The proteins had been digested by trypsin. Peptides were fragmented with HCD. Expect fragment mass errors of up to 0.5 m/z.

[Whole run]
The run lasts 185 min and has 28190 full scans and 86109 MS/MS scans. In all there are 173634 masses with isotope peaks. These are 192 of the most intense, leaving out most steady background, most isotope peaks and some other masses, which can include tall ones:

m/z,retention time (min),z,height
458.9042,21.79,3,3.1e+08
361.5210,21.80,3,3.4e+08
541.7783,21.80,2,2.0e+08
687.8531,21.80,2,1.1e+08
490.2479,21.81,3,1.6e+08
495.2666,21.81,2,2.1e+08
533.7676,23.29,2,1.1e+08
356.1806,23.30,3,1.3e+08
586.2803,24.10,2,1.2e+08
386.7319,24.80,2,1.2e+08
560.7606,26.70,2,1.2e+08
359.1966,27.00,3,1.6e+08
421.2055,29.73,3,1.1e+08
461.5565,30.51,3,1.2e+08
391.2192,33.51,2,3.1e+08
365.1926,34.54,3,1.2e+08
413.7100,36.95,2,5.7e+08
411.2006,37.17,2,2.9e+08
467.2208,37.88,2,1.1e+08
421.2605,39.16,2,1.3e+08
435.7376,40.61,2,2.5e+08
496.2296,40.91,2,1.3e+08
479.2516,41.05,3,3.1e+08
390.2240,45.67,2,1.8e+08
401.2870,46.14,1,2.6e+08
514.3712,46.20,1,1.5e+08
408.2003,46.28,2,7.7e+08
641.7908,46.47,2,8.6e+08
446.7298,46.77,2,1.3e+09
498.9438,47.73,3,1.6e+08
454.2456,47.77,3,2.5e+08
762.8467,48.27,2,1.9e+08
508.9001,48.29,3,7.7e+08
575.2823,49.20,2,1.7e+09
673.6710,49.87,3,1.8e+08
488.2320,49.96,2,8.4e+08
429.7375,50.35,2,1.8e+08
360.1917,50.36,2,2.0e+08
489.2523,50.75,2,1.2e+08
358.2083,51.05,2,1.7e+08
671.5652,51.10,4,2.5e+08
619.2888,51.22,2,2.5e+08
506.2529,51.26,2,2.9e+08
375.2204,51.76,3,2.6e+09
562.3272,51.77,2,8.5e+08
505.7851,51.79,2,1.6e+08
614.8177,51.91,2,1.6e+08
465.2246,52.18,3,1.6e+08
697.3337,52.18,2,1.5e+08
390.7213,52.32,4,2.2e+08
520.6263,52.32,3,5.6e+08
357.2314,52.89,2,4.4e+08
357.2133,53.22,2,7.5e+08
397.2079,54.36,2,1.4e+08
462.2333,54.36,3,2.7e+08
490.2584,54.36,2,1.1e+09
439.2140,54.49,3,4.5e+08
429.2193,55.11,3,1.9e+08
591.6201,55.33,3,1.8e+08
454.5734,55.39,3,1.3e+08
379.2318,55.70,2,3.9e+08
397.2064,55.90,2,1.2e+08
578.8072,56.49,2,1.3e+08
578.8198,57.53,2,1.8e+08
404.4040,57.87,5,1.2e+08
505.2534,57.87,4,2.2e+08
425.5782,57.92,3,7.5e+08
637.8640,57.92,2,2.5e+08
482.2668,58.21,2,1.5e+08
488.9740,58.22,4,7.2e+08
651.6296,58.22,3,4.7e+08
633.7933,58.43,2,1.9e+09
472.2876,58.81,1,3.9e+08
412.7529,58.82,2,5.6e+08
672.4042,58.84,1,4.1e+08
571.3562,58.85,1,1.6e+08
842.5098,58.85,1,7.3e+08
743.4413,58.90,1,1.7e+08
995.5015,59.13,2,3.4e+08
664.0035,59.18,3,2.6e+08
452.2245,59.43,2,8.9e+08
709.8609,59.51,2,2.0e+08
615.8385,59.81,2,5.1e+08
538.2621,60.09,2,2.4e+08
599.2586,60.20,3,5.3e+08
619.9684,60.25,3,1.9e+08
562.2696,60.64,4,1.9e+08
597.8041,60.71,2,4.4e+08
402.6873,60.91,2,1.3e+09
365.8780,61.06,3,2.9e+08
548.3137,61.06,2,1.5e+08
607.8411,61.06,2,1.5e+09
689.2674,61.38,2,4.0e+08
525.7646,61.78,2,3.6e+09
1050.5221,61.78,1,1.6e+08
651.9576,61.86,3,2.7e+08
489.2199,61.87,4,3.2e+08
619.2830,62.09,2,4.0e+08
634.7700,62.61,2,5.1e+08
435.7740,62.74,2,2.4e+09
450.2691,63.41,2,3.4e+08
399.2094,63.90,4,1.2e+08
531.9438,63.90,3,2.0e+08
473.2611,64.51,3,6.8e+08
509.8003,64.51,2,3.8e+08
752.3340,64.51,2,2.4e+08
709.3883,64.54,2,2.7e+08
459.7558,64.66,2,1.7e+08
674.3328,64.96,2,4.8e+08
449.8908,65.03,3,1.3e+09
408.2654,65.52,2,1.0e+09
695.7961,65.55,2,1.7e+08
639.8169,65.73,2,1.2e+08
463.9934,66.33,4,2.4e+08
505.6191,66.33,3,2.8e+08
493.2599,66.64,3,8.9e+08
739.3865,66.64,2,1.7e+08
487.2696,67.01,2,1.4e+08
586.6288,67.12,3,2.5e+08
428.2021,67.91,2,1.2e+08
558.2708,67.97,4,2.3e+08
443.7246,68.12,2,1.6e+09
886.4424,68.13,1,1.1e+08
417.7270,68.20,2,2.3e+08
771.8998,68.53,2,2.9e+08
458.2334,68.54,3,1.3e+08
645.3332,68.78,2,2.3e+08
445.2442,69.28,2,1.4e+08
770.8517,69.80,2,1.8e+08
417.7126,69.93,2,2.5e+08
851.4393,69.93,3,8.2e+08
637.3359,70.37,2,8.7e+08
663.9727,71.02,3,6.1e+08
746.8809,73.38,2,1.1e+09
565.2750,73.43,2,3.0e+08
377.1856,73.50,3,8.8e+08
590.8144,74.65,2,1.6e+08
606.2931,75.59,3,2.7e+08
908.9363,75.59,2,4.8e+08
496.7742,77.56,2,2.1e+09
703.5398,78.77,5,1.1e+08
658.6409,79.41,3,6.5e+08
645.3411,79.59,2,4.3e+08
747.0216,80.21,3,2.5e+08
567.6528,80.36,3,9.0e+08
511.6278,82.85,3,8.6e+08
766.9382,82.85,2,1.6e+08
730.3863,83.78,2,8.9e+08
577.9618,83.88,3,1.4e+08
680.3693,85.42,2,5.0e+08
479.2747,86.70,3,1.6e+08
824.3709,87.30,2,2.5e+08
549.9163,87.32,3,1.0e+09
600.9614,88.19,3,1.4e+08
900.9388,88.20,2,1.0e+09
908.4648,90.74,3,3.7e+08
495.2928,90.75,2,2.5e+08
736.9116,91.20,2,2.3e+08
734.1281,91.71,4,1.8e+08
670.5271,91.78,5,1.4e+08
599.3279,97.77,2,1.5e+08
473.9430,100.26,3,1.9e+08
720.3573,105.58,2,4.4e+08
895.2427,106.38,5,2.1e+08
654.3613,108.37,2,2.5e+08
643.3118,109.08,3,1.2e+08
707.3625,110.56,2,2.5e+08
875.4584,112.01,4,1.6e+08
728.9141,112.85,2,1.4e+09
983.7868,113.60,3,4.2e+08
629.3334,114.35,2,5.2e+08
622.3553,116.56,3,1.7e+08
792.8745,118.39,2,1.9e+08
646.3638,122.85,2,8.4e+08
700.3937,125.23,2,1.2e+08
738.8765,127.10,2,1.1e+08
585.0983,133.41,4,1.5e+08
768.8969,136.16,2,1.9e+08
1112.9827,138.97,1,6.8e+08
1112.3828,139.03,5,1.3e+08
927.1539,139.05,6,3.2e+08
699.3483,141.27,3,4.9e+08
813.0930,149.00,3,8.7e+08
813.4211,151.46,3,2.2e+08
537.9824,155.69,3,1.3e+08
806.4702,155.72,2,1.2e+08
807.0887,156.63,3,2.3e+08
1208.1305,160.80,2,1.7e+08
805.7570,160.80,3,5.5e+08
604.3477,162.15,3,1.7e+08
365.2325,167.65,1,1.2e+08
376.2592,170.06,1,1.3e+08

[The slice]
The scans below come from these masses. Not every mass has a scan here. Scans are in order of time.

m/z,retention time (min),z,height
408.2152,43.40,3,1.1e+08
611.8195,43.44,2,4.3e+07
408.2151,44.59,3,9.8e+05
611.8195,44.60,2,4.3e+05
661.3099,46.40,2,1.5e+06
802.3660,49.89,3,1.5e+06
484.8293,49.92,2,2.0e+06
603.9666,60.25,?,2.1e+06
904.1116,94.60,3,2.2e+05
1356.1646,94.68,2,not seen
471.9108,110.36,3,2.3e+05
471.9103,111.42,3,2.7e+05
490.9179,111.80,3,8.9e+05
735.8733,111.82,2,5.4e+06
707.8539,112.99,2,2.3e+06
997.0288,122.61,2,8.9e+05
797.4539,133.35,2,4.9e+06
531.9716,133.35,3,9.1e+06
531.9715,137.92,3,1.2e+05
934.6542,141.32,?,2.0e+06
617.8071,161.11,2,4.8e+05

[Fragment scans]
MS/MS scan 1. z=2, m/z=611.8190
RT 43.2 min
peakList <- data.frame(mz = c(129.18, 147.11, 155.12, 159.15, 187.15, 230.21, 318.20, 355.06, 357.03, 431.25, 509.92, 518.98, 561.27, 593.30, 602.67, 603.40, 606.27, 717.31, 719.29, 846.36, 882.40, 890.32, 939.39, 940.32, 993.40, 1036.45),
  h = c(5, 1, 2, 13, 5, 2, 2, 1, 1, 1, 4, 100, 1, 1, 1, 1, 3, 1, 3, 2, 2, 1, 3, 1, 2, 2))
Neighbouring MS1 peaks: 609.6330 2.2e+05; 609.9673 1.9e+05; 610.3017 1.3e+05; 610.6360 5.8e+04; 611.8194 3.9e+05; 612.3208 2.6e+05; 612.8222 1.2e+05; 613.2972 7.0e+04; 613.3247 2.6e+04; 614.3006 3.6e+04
Possible peptides:
1) SVPGYLSEKDK, probability 99%
Annotated peaks:
147.11 y1
606.27 y5
719.29 y6
882.40 y7
939.39 y8
1036.45 y9
518.98 y9(2+)
187.15 b2
129.18 y1-H2O
509.92 y9-H2O(2+)
159.15 a2
940.32 y8 iso1

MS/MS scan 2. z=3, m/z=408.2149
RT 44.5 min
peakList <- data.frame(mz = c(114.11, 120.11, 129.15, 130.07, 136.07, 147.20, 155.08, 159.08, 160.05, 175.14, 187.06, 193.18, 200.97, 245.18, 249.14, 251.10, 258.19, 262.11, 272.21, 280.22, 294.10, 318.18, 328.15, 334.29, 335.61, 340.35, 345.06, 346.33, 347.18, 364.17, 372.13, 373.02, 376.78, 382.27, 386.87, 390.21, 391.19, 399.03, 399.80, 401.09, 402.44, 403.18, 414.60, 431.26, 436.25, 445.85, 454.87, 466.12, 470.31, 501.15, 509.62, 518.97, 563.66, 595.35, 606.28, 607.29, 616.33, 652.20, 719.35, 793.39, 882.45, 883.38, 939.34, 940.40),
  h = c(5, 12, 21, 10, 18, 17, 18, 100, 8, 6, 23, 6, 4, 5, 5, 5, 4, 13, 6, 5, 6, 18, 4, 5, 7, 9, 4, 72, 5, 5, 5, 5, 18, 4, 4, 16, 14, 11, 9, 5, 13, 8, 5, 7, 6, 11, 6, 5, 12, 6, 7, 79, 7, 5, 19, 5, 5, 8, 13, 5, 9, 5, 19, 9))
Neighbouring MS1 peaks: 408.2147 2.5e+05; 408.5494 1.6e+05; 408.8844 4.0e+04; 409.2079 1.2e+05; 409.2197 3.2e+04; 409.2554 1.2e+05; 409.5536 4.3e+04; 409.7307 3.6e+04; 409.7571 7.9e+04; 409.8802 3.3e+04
The same neutral mass as scan 1, in a different charge state. Recurring here: that scan's b2, y1, y5, y6, y7, y8 and y9(2+).
Possible peptides:
1) SVPGYLSEKDK, probability 99%
Annotated peaks:
147.20 y1
262.11 y2
390.21 y3
606.28 y5
719.35 y6
882.45 y7
939.34 y8
470.31 y8(2+)
518.97 y9(2+)
346.33 y9(3+)
187.06 b2
129.15 y1-H2O
159.08 a2
402.44 parent-H2O(3+)
136.07 Y immonium
607.29 y5 iso1
883.38 y7 iso1
940.40 y8 iso1

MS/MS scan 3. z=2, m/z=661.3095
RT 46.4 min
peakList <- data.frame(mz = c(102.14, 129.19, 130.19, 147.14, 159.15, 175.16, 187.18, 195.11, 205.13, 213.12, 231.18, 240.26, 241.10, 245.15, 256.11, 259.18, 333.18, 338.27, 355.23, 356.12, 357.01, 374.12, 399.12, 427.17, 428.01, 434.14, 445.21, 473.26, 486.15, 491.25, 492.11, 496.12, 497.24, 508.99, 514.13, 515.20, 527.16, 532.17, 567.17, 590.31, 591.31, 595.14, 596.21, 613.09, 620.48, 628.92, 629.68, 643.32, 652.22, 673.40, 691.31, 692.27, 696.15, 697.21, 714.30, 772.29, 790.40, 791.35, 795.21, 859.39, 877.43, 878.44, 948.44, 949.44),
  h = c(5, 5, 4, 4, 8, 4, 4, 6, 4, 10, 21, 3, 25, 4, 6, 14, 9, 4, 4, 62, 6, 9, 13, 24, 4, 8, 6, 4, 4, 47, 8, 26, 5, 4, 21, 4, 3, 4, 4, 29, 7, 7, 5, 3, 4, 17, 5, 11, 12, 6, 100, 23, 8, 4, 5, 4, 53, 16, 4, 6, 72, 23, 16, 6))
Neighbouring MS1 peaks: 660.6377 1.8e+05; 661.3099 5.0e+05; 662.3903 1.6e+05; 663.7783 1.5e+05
Possible peptides:
1) EEDASVTVGTGEK, probability 99%
Annotated peaks:
147.14 y1
333.18 y3
434.14 y4
491.25 y5
590.31 y6
691.31 y7
790.40 y8
877.43 y9
948.44 y10
374.12 b3
445.21 b4
532.17 b5
129.19 y1-H2O
473.26 y5-H2O
673.40 y7-H2O
859.39 y9-H2O
241.10 b2-H2O
356.12 b3-H2O
427.17 b4-H2O
514.13 b5-H2O
714.30 b7-H2O
102.14 a1
231.18 a2
259.18 b2 or y2-NH3
652.22 parent-H2O(2+)
357.01 b3-H2O iso1
428.01 b4-H2O iso1
492.11 y5 iso1
591.31 y6 iso1
692.27 y7 iso1
791.35 y8 iso1
878.44 y9 iso1
949.44 y10 iso1

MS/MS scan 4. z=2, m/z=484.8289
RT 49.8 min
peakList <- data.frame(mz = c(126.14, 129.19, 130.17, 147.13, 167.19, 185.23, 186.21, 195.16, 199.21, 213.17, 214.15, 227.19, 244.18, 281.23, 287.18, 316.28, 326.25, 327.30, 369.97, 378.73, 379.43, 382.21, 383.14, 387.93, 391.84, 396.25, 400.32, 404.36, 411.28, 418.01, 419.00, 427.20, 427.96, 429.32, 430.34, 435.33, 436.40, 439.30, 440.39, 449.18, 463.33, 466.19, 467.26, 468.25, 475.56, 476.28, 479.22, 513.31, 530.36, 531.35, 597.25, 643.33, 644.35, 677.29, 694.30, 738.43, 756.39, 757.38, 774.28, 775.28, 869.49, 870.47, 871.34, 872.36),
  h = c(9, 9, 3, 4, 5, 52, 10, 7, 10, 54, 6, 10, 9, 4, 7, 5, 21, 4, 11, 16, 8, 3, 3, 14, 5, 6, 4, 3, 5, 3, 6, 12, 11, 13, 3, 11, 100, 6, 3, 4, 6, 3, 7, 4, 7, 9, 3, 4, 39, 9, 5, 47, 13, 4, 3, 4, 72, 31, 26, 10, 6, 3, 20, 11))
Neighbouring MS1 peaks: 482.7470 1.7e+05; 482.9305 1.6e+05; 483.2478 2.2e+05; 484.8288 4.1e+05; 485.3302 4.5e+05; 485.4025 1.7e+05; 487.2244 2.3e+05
Possible peptides:
1) VLLLTGKPK, probability 99%
Annotated peaks:
147.13 y1
244.18 y2
429.32 y4
530.36 y5
643.33 y6
756.39 y7
378.73 y7(2+)
435.33 y8(2+)
213.17 b2
326.25 b3
439.30 b4
129.19 y1-H2O
227.19 y2-NH3
513.31 y5-NH3
738.43 y7-H2O
369.97 y7-H2O(2+)
195.16 b2-H2O
185.23 a2
430.34 y4 iso1
531.35 y5 iso1
644.35 y6 iso1
757.38 y7 iso1

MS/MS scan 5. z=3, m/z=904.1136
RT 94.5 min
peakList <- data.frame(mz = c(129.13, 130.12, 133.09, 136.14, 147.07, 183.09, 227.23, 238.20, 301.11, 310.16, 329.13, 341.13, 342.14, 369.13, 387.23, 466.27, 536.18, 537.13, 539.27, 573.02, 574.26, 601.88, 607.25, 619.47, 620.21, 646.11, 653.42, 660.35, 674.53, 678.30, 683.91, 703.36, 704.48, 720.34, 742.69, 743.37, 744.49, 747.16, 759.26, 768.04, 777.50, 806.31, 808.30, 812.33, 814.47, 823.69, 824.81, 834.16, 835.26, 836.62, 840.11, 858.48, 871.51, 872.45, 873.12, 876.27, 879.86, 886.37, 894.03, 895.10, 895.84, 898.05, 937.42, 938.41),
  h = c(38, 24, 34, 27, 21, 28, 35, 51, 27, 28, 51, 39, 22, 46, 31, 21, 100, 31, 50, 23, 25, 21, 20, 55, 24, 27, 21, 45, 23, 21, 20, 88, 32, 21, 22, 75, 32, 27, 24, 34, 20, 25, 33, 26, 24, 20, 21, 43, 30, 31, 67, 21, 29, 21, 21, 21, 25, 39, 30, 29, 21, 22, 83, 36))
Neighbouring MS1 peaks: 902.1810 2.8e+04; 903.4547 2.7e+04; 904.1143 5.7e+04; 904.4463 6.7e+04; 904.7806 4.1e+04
Possible peptides:
1) ASPLPPPPPPPGAEPAC(cam)PGSSAAAPEYK, probability 90%
Annotated peaks:
147.07 y1
310.16 y2
536.18 y4
607.25 y5
678.30 y6
836.62 y8
539.27 y11(2+)
619.47 y12(2+)
703.36 y14(2+)
768.04 y15(2+)
369.13 b4
466.27 b5
660.35 b7
653.42 b14(2+)
129.13 y1-H2O
136.14 Y immonium
537.13 y4 iso1

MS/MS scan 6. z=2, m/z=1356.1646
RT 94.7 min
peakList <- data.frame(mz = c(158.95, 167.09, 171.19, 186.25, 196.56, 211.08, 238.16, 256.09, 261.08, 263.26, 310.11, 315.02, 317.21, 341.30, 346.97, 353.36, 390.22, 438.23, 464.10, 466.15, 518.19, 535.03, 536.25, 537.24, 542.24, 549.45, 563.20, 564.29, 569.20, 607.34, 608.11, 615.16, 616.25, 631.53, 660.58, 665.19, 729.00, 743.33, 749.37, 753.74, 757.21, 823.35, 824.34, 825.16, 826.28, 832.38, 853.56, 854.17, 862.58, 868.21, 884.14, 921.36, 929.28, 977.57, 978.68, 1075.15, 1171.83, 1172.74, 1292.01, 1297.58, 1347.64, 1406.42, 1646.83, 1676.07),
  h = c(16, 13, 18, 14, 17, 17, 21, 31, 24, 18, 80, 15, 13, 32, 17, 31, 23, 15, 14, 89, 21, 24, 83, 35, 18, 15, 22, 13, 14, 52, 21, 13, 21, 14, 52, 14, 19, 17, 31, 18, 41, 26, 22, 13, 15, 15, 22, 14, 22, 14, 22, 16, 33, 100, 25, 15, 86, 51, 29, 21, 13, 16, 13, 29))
Possible peptides:
1) ASPLPPPPPPPGAEPAC(cam)PGSSAAAPEYK as its M+1 isotope, probability 90%
Annotated peaks:
310.11 y2
536.25 y4
607.34 y5
749.37 y7
929.28 y19(2+)
977.57 y20(2+)
1171.83 y24(2+)
158.95 b2
256.09 b3
466.15 b5
563.20 b6
660.58 b7
757.21 b8
518.19 y4-H2O
238.16 b3-H2O
438.23 a5
537.24 y4 iso1

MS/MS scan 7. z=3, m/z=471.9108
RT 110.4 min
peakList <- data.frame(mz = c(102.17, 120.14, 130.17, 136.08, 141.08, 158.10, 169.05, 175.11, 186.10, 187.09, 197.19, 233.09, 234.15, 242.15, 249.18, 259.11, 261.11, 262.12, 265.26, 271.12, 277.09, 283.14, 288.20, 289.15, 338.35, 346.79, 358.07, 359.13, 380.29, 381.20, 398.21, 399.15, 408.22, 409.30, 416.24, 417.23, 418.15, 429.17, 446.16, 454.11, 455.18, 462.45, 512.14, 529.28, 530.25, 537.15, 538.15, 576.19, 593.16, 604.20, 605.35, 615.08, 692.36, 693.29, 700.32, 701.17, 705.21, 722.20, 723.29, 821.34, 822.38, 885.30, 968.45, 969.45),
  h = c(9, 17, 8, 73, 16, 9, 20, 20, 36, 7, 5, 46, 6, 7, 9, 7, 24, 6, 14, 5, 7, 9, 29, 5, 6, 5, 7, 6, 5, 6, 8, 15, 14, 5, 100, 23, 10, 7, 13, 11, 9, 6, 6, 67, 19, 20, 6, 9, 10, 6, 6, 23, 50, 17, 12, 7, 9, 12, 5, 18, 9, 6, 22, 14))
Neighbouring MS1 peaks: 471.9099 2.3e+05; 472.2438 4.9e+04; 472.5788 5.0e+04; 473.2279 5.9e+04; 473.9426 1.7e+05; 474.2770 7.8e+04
Possible peptides:
1) ANPYFEYLQIR, probability 99%
Annotated peaks:
175.11 y1
288.20 y2
416.24 y3
529.28 y4
265.26 y4(2+)
692.36 y5
346.79 y5(2+)
821.34 y6
968.45 y7
615.08 y9(2+)
186.10 b2
283.14 b3
446.16 b4
593.16 b5
722.20 b6
885.30 b7
271.12 y2-NH3
398.21 y3-H2O
399.15 y3-NH3
169.05 b2-NH3
429.17 b4-NH3
576.19 b5-NH3
705.21 b6-NH3
158.10 a2 or y1-NH3
120.14 F immonium
136.08 Y immonium
417.23 y3 iso1
530.25 y4 iso1
693.29 y5 iso1
723.29 b6 iso1
822.38 y6 iso1
969.45 y7 iso1

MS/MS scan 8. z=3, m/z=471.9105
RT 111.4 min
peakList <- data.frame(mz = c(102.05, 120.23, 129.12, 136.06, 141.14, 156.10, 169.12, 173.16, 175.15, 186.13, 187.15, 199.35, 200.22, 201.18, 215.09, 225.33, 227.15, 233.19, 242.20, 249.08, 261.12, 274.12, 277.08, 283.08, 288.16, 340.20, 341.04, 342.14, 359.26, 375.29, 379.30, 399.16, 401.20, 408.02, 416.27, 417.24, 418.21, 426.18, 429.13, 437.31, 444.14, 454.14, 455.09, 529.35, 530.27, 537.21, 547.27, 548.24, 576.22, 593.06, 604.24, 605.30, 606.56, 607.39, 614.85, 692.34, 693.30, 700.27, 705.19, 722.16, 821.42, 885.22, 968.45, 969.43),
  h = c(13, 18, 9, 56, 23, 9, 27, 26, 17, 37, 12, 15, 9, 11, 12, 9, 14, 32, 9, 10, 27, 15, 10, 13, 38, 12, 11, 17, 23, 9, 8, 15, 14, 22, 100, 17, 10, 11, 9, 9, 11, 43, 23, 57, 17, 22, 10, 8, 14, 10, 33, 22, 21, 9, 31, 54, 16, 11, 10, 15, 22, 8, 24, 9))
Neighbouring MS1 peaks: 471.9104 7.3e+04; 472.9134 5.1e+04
The same precursor as scan 7. The peaks in common include scan 7's y1, y2, y3, y4, y5, y6, y7 and y9(2+).
Possible peptides:
1) ANPYFEYLQIR, probability 99%
Annotated peaks:
175.15 y1
288.16 y2
416.27 y3
529.35 y4
692.34 y5
821.42 y6
968.45 y7
614.85 y9(2+)
186.13 b2
283.08 b3
429.13 b4-NH3
136.06 Y immonium
417.24 y3 iso1
530.27 y4 iso1
693.30 y5 iso1
969.43 y7 iso1

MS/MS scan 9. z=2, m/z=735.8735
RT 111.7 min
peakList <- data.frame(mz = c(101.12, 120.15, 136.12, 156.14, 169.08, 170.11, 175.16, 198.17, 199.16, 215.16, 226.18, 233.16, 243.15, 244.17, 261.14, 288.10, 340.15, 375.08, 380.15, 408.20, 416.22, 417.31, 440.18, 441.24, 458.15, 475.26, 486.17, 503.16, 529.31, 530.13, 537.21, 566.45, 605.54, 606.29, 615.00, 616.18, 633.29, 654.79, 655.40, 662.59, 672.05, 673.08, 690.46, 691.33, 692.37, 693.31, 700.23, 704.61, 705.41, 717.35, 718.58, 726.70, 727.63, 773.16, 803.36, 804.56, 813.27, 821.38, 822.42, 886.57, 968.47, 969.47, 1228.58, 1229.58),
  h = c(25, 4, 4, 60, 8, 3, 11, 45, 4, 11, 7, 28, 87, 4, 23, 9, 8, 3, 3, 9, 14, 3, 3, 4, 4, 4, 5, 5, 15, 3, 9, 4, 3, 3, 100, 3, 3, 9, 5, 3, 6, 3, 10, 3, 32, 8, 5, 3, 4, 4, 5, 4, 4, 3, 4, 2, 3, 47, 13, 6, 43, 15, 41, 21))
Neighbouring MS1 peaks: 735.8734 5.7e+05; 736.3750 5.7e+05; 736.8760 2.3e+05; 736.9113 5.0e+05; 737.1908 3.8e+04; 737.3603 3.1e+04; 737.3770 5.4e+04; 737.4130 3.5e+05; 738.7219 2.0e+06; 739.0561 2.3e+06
Possible peptides:
1) (cam)-ANPYFEYLQIR, probability 50%
2) another sequence or form, probability 50%
Annotated peaks:
175.16 y1
288.10 y2
416.22 y3
529.31 y4
692.37 y5
821.38 y6
968.47 y7
566.45 y8(2+)
1228.58 y9
615.00 y9(2+)
243.15 b2
340.15 b3
503.16 b4
803.36 y6-H2O
226.18 b2-NH3
486.17 b4-NH3
633.29 b5-NH3
101.12 a1
215.16 a2
475.26 a4
120.15 F immonium
136.12 Y immonium
417.31 y3 iso1
530.13 y4 iso1
693.31 y5 iso1
822.42 y6 iso1
969.47 y7 iso1
1229.58 y9 iso1

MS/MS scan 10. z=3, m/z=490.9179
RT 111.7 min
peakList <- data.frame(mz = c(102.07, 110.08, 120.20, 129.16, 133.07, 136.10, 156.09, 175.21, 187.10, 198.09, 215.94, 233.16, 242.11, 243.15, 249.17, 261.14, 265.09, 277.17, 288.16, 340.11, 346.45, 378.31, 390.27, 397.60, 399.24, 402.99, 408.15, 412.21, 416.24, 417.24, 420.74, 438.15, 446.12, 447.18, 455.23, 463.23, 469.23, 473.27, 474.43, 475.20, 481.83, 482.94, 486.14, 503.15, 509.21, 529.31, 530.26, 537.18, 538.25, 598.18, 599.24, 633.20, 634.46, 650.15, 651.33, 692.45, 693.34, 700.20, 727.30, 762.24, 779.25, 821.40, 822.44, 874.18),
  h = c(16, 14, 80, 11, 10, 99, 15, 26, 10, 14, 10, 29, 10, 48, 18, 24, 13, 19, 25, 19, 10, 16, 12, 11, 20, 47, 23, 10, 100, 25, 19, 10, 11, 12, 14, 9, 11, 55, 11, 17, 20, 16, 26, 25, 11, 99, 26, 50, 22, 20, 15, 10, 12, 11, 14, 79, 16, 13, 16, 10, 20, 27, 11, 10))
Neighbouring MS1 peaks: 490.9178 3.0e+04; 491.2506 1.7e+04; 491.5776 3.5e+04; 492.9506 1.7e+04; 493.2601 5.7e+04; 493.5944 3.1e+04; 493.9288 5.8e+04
Relative to scan 7, the neutral mass is about 57.02 Da heavier. Shared peaks include scan 7's y1, y2, y3, y4, y5 and y6. Shifted by that mass: that scan's b2 to 243.15, b3 to 340.11, b4 to 503.15, b6 to 779.25.
Possible peptides:
1) (cam)-ANPYFEYLQIR, probability 75%
2) another sequence or form, probability 25%
Annotated peaks:
175.21 y1
288.16 y2
416.24 y3
529.31 y4
692.45 y5
821.40 y6
243.15 b2
340.11 b3
503.15 b4
779.25 b6
390.27 b6(2+)
399.24 y3-NH3
486.14 b4-NH3
475.20 a4
120.20 F immonium
136.10 Y immonium
417.24 y3 iso1
530.26 y4 iso1
693.34 y5 iso1
822.44 y6 iso1

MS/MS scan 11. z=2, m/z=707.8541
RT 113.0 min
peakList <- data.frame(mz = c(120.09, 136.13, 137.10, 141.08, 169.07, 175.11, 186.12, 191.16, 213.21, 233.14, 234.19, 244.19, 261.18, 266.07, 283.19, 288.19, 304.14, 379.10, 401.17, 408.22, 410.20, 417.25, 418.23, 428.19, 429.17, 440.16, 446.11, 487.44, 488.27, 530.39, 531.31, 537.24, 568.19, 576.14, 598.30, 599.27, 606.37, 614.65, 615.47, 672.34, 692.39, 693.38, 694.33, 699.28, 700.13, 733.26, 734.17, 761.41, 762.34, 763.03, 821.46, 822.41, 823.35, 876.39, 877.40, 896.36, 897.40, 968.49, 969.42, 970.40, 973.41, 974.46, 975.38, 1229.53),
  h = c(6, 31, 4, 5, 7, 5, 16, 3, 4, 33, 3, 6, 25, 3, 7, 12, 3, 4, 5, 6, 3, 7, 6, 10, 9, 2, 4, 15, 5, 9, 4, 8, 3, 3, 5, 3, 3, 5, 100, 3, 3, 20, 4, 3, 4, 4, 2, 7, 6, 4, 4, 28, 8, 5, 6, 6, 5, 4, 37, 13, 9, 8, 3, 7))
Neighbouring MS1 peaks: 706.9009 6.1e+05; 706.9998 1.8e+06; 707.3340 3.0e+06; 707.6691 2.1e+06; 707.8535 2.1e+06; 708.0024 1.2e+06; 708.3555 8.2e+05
Compared with scan 7, the neutral mass is about 0.98 Da heavier. Shared peaks include that scan's b2, b3, b4, y1, y2 and y9(2+).
Possible peptides:
1) ANPYFEYLQ(deam)IR, probability 99%
Annotated peaks:
175.11 y1
288.19 y2
417.25 y3
530.39 y4
693.38 y5
822.41 y6
969.42 y7
1229.53 y9
615.47 y9(2+)
672.34 y10(2+)
186.12 b2
283.19 b3
446.11 b4
169.07 b2-NH3
266.07 b3-NH3
428.19 b4-H2O
120.09 F immonium
136.13 Y immonium
531.31 y4 iso1
823.35 y6 iso1
970.40 y7 iso1

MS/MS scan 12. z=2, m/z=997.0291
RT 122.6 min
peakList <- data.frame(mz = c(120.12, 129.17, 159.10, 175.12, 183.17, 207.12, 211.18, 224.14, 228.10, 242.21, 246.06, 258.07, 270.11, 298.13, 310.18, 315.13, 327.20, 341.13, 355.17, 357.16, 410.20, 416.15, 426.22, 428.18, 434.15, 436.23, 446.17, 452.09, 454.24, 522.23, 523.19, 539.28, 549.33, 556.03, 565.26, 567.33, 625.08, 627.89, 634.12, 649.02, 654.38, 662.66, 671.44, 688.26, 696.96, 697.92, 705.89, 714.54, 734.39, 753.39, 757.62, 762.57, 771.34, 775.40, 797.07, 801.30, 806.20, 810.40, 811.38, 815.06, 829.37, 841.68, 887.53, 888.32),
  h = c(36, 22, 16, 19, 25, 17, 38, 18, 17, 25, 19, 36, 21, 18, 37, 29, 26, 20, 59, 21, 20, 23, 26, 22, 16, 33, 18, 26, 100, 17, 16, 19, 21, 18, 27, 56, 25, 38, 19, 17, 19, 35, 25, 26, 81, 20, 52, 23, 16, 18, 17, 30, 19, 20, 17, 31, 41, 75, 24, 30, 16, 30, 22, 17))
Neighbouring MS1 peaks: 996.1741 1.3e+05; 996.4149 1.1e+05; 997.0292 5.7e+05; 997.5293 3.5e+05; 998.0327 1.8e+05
Possible peptides:
1) GSPLVLKDPSLFSSLSASST, probability 99%
Annotated peaks:
207.12 y2
452.09 y5
565.26 y6
242.21 b3
355.17 b4
454.24 b5
567.33 b6
810.40 b8
627.89 b12(2+)
815.06 b16(2+)
434.15 y5-H2O
224.14 b3-H2O
436.23 b5-H2O
549.33 b6-H2O
327.20 a4
426.22 a5
539.28 a6
811.38 b8 iso1

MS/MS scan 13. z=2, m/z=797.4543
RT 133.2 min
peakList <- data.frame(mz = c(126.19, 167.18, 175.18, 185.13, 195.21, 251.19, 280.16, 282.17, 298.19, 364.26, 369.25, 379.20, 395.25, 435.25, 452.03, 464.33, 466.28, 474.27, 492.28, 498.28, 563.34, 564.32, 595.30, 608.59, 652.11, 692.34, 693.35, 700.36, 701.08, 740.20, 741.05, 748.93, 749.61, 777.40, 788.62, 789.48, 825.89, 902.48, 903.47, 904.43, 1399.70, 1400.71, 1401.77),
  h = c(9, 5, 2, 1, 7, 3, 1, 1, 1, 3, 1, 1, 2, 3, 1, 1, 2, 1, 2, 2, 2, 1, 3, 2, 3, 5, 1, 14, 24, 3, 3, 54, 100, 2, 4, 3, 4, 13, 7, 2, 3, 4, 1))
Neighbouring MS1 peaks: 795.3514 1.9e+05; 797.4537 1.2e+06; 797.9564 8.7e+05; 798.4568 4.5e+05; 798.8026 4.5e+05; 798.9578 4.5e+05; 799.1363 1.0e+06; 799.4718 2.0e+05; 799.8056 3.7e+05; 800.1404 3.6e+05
Possible peptides:
1) PPPSLAEPLKELFR, probability 99%
Annotated peaks:
175.18 y1
435.25 y3
652.11 y11(2+)
1399.70 y12
700.36 y12(2+)
748.93 y13(2+)
195.21 b2
167.18 a2
902.48 y7 or b9
1400.71 y12 iso1

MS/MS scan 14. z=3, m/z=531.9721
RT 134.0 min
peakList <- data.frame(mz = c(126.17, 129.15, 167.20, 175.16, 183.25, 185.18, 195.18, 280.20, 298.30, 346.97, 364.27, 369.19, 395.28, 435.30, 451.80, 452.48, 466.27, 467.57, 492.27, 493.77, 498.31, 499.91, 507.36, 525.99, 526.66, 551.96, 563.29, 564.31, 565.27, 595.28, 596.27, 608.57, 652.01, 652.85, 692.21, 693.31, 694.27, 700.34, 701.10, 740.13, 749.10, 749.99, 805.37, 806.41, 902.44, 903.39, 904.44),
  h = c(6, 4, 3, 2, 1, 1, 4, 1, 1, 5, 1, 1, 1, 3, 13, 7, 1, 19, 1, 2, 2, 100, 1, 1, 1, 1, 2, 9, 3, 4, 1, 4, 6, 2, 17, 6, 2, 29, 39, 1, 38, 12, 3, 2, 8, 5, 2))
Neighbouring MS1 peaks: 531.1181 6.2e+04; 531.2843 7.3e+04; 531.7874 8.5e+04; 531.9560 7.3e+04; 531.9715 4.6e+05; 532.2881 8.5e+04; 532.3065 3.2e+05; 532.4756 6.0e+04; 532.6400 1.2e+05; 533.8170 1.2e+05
The same neutral mass as scan 13, at another charge. The peaks in common include that scan's b2, y3, y11(2+), y12(2+) and y13(2+).
Possible peptides:
1) PPPSLAEPLKELFR, probability 99%
Annotated peaks:
435.30 y3
564.31 y4
805.37 y6
608.57 y10(2+)
652.01 y11(2+)
700.34 y12(2+)
467.57 y12(3+)
749.10 y13(2+)
499.91 y13(3+)
195.18 b2
563.29 b6
167.20 a2
451.80 y7(2+) or b9(2+)
692.21 b7 or y5
902.44 y7 or b9
565.27 y4 iso1
806.41 y6 iso1

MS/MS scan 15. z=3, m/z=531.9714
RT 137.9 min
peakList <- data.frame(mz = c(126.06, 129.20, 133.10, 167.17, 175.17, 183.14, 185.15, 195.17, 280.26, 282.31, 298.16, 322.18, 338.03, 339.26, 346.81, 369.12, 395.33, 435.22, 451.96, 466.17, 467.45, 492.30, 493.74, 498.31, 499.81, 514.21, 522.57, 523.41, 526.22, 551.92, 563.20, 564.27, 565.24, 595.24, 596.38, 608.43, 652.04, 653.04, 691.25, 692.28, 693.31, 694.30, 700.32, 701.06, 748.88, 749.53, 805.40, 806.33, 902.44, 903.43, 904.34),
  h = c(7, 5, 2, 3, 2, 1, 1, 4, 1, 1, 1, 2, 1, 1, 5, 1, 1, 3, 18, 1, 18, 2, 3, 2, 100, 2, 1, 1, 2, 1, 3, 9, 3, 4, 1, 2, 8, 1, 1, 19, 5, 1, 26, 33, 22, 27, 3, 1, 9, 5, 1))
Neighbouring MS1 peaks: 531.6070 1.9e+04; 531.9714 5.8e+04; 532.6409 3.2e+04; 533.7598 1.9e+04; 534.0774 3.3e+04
Same neutral mass as scan 13, at another charge, but 5 min later. Shared peaks include that scan's b2, y1, y3, y11(2+), y12(2+) and y13(2+).
Possible peptides:
1) PPPSLAEPLKELFR, probability 99%
Annotated peaks:
175.17 y1
435.22 y3
564.27 y4
805.40 y6
608.43 y10(2+)
652.04 y11(2+)
700.32 y12(2+)
467.45 y12(3+)
748.88 y13(2+)
499.81 y13(3+)
195.17 b2
563.20 b6
167.17 a2
451.96 y7(2+) or b9(2+)
692.28 b7 or y5
902.44 y7 or b9
526.22 parent-H2O(3+)
565.24 y4 iso1
806.33 y6 iso1

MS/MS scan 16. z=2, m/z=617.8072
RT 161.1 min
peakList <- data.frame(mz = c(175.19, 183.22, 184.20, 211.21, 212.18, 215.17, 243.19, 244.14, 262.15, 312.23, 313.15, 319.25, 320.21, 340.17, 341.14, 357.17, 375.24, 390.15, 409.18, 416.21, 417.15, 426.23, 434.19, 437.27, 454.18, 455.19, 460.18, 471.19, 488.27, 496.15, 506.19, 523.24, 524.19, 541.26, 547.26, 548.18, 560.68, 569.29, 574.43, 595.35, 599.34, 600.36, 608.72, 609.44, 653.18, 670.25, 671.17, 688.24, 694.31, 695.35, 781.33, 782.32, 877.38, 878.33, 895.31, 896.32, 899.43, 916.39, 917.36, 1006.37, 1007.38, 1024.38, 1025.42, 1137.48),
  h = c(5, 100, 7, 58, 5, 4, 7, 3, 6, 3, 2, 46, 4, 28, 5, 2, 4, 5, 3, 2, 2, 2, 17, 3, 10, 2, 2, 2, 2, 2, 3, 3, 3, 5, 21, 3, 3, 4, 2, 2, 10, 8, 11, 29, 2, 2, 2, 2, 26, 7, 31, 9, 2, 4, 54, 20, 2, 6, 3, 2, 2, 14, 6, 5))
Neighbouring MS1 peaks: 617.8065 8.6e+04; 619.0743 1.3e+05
Possible peptides:
1) PLENSFLDGSR, probability 99%
Annotated peaks:
175.19 y1
262.15 y2
319.25 y3
434.19 y4
547.26 y5
694.31 y6
781.33 y7
895.31 y8
1024.38 y9
1137.48 y10
569.29 y10(2+)
211.21 b2
340.17 b3
454.18 b4
541.26 b5
688.24 b6
916.39 b8
416.21 y4-H2O
417.15 y4-NH3
877.38 y8-H2O
878.33 y8-NH3
1006.37 y9-H2O
1007.38 y9-NH3
437.27 b4-NH3
523.24 b5-H2O
670.25 b6-H2O
899.43 b8-NH3
183.22 a2
312.23 a3
426.23 a4
608.72 parent-H2O(2+)
455.19 b4 iso1
548.18 y5 iso1
695.35 y6 iso1
782.32 y7 iso1
896.32 y8 iso1
917.36 b8 iso1
1025.42 y9 iso1

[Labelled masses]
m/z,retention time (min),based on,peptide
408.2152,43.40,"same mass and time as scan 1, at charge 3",SVPGYLSEKDK
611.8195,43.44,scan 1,SVPGYLSEKDK
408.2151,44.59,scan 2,SVPGYLSEKDK
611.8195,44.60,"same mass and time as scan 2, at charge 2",SVPGYLSEKDK
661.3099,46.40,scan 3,EEDASVTVGTGEK
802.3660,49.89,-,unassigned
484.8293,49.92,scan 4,VLLLTGKPK
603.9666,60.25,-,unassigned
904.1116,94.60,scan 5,ASPLPPPPPPPGAEPAC(cam)PGSSAAAPEYK
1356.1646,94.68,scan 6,ASPLPPPPPPPGAEPAC(cam)PGSSAAAPEYK as its M+1 isotope
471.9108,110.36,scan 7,ANPYFEYLQIR
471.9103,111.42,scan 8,ANPYFEYLQIR
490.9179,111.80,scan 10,(cam)-ANPYFEYLQIR (uncertain)
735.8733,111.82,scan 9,(cam)-ANPYFEYLQIR (only a guess)
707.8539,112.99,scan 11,ANPYFEYLQ(deam)IR
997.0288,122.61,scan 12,GSPLVLKDPSLFSSLSASST
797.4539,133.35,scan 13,PPPSLAEPLKELFR
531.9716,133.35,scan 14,PPPSLAEPLKELFR
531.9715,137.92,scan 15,PPPSLAEPLKELFR
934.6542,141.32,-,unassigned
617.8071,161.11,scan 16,PLENSFLDGSR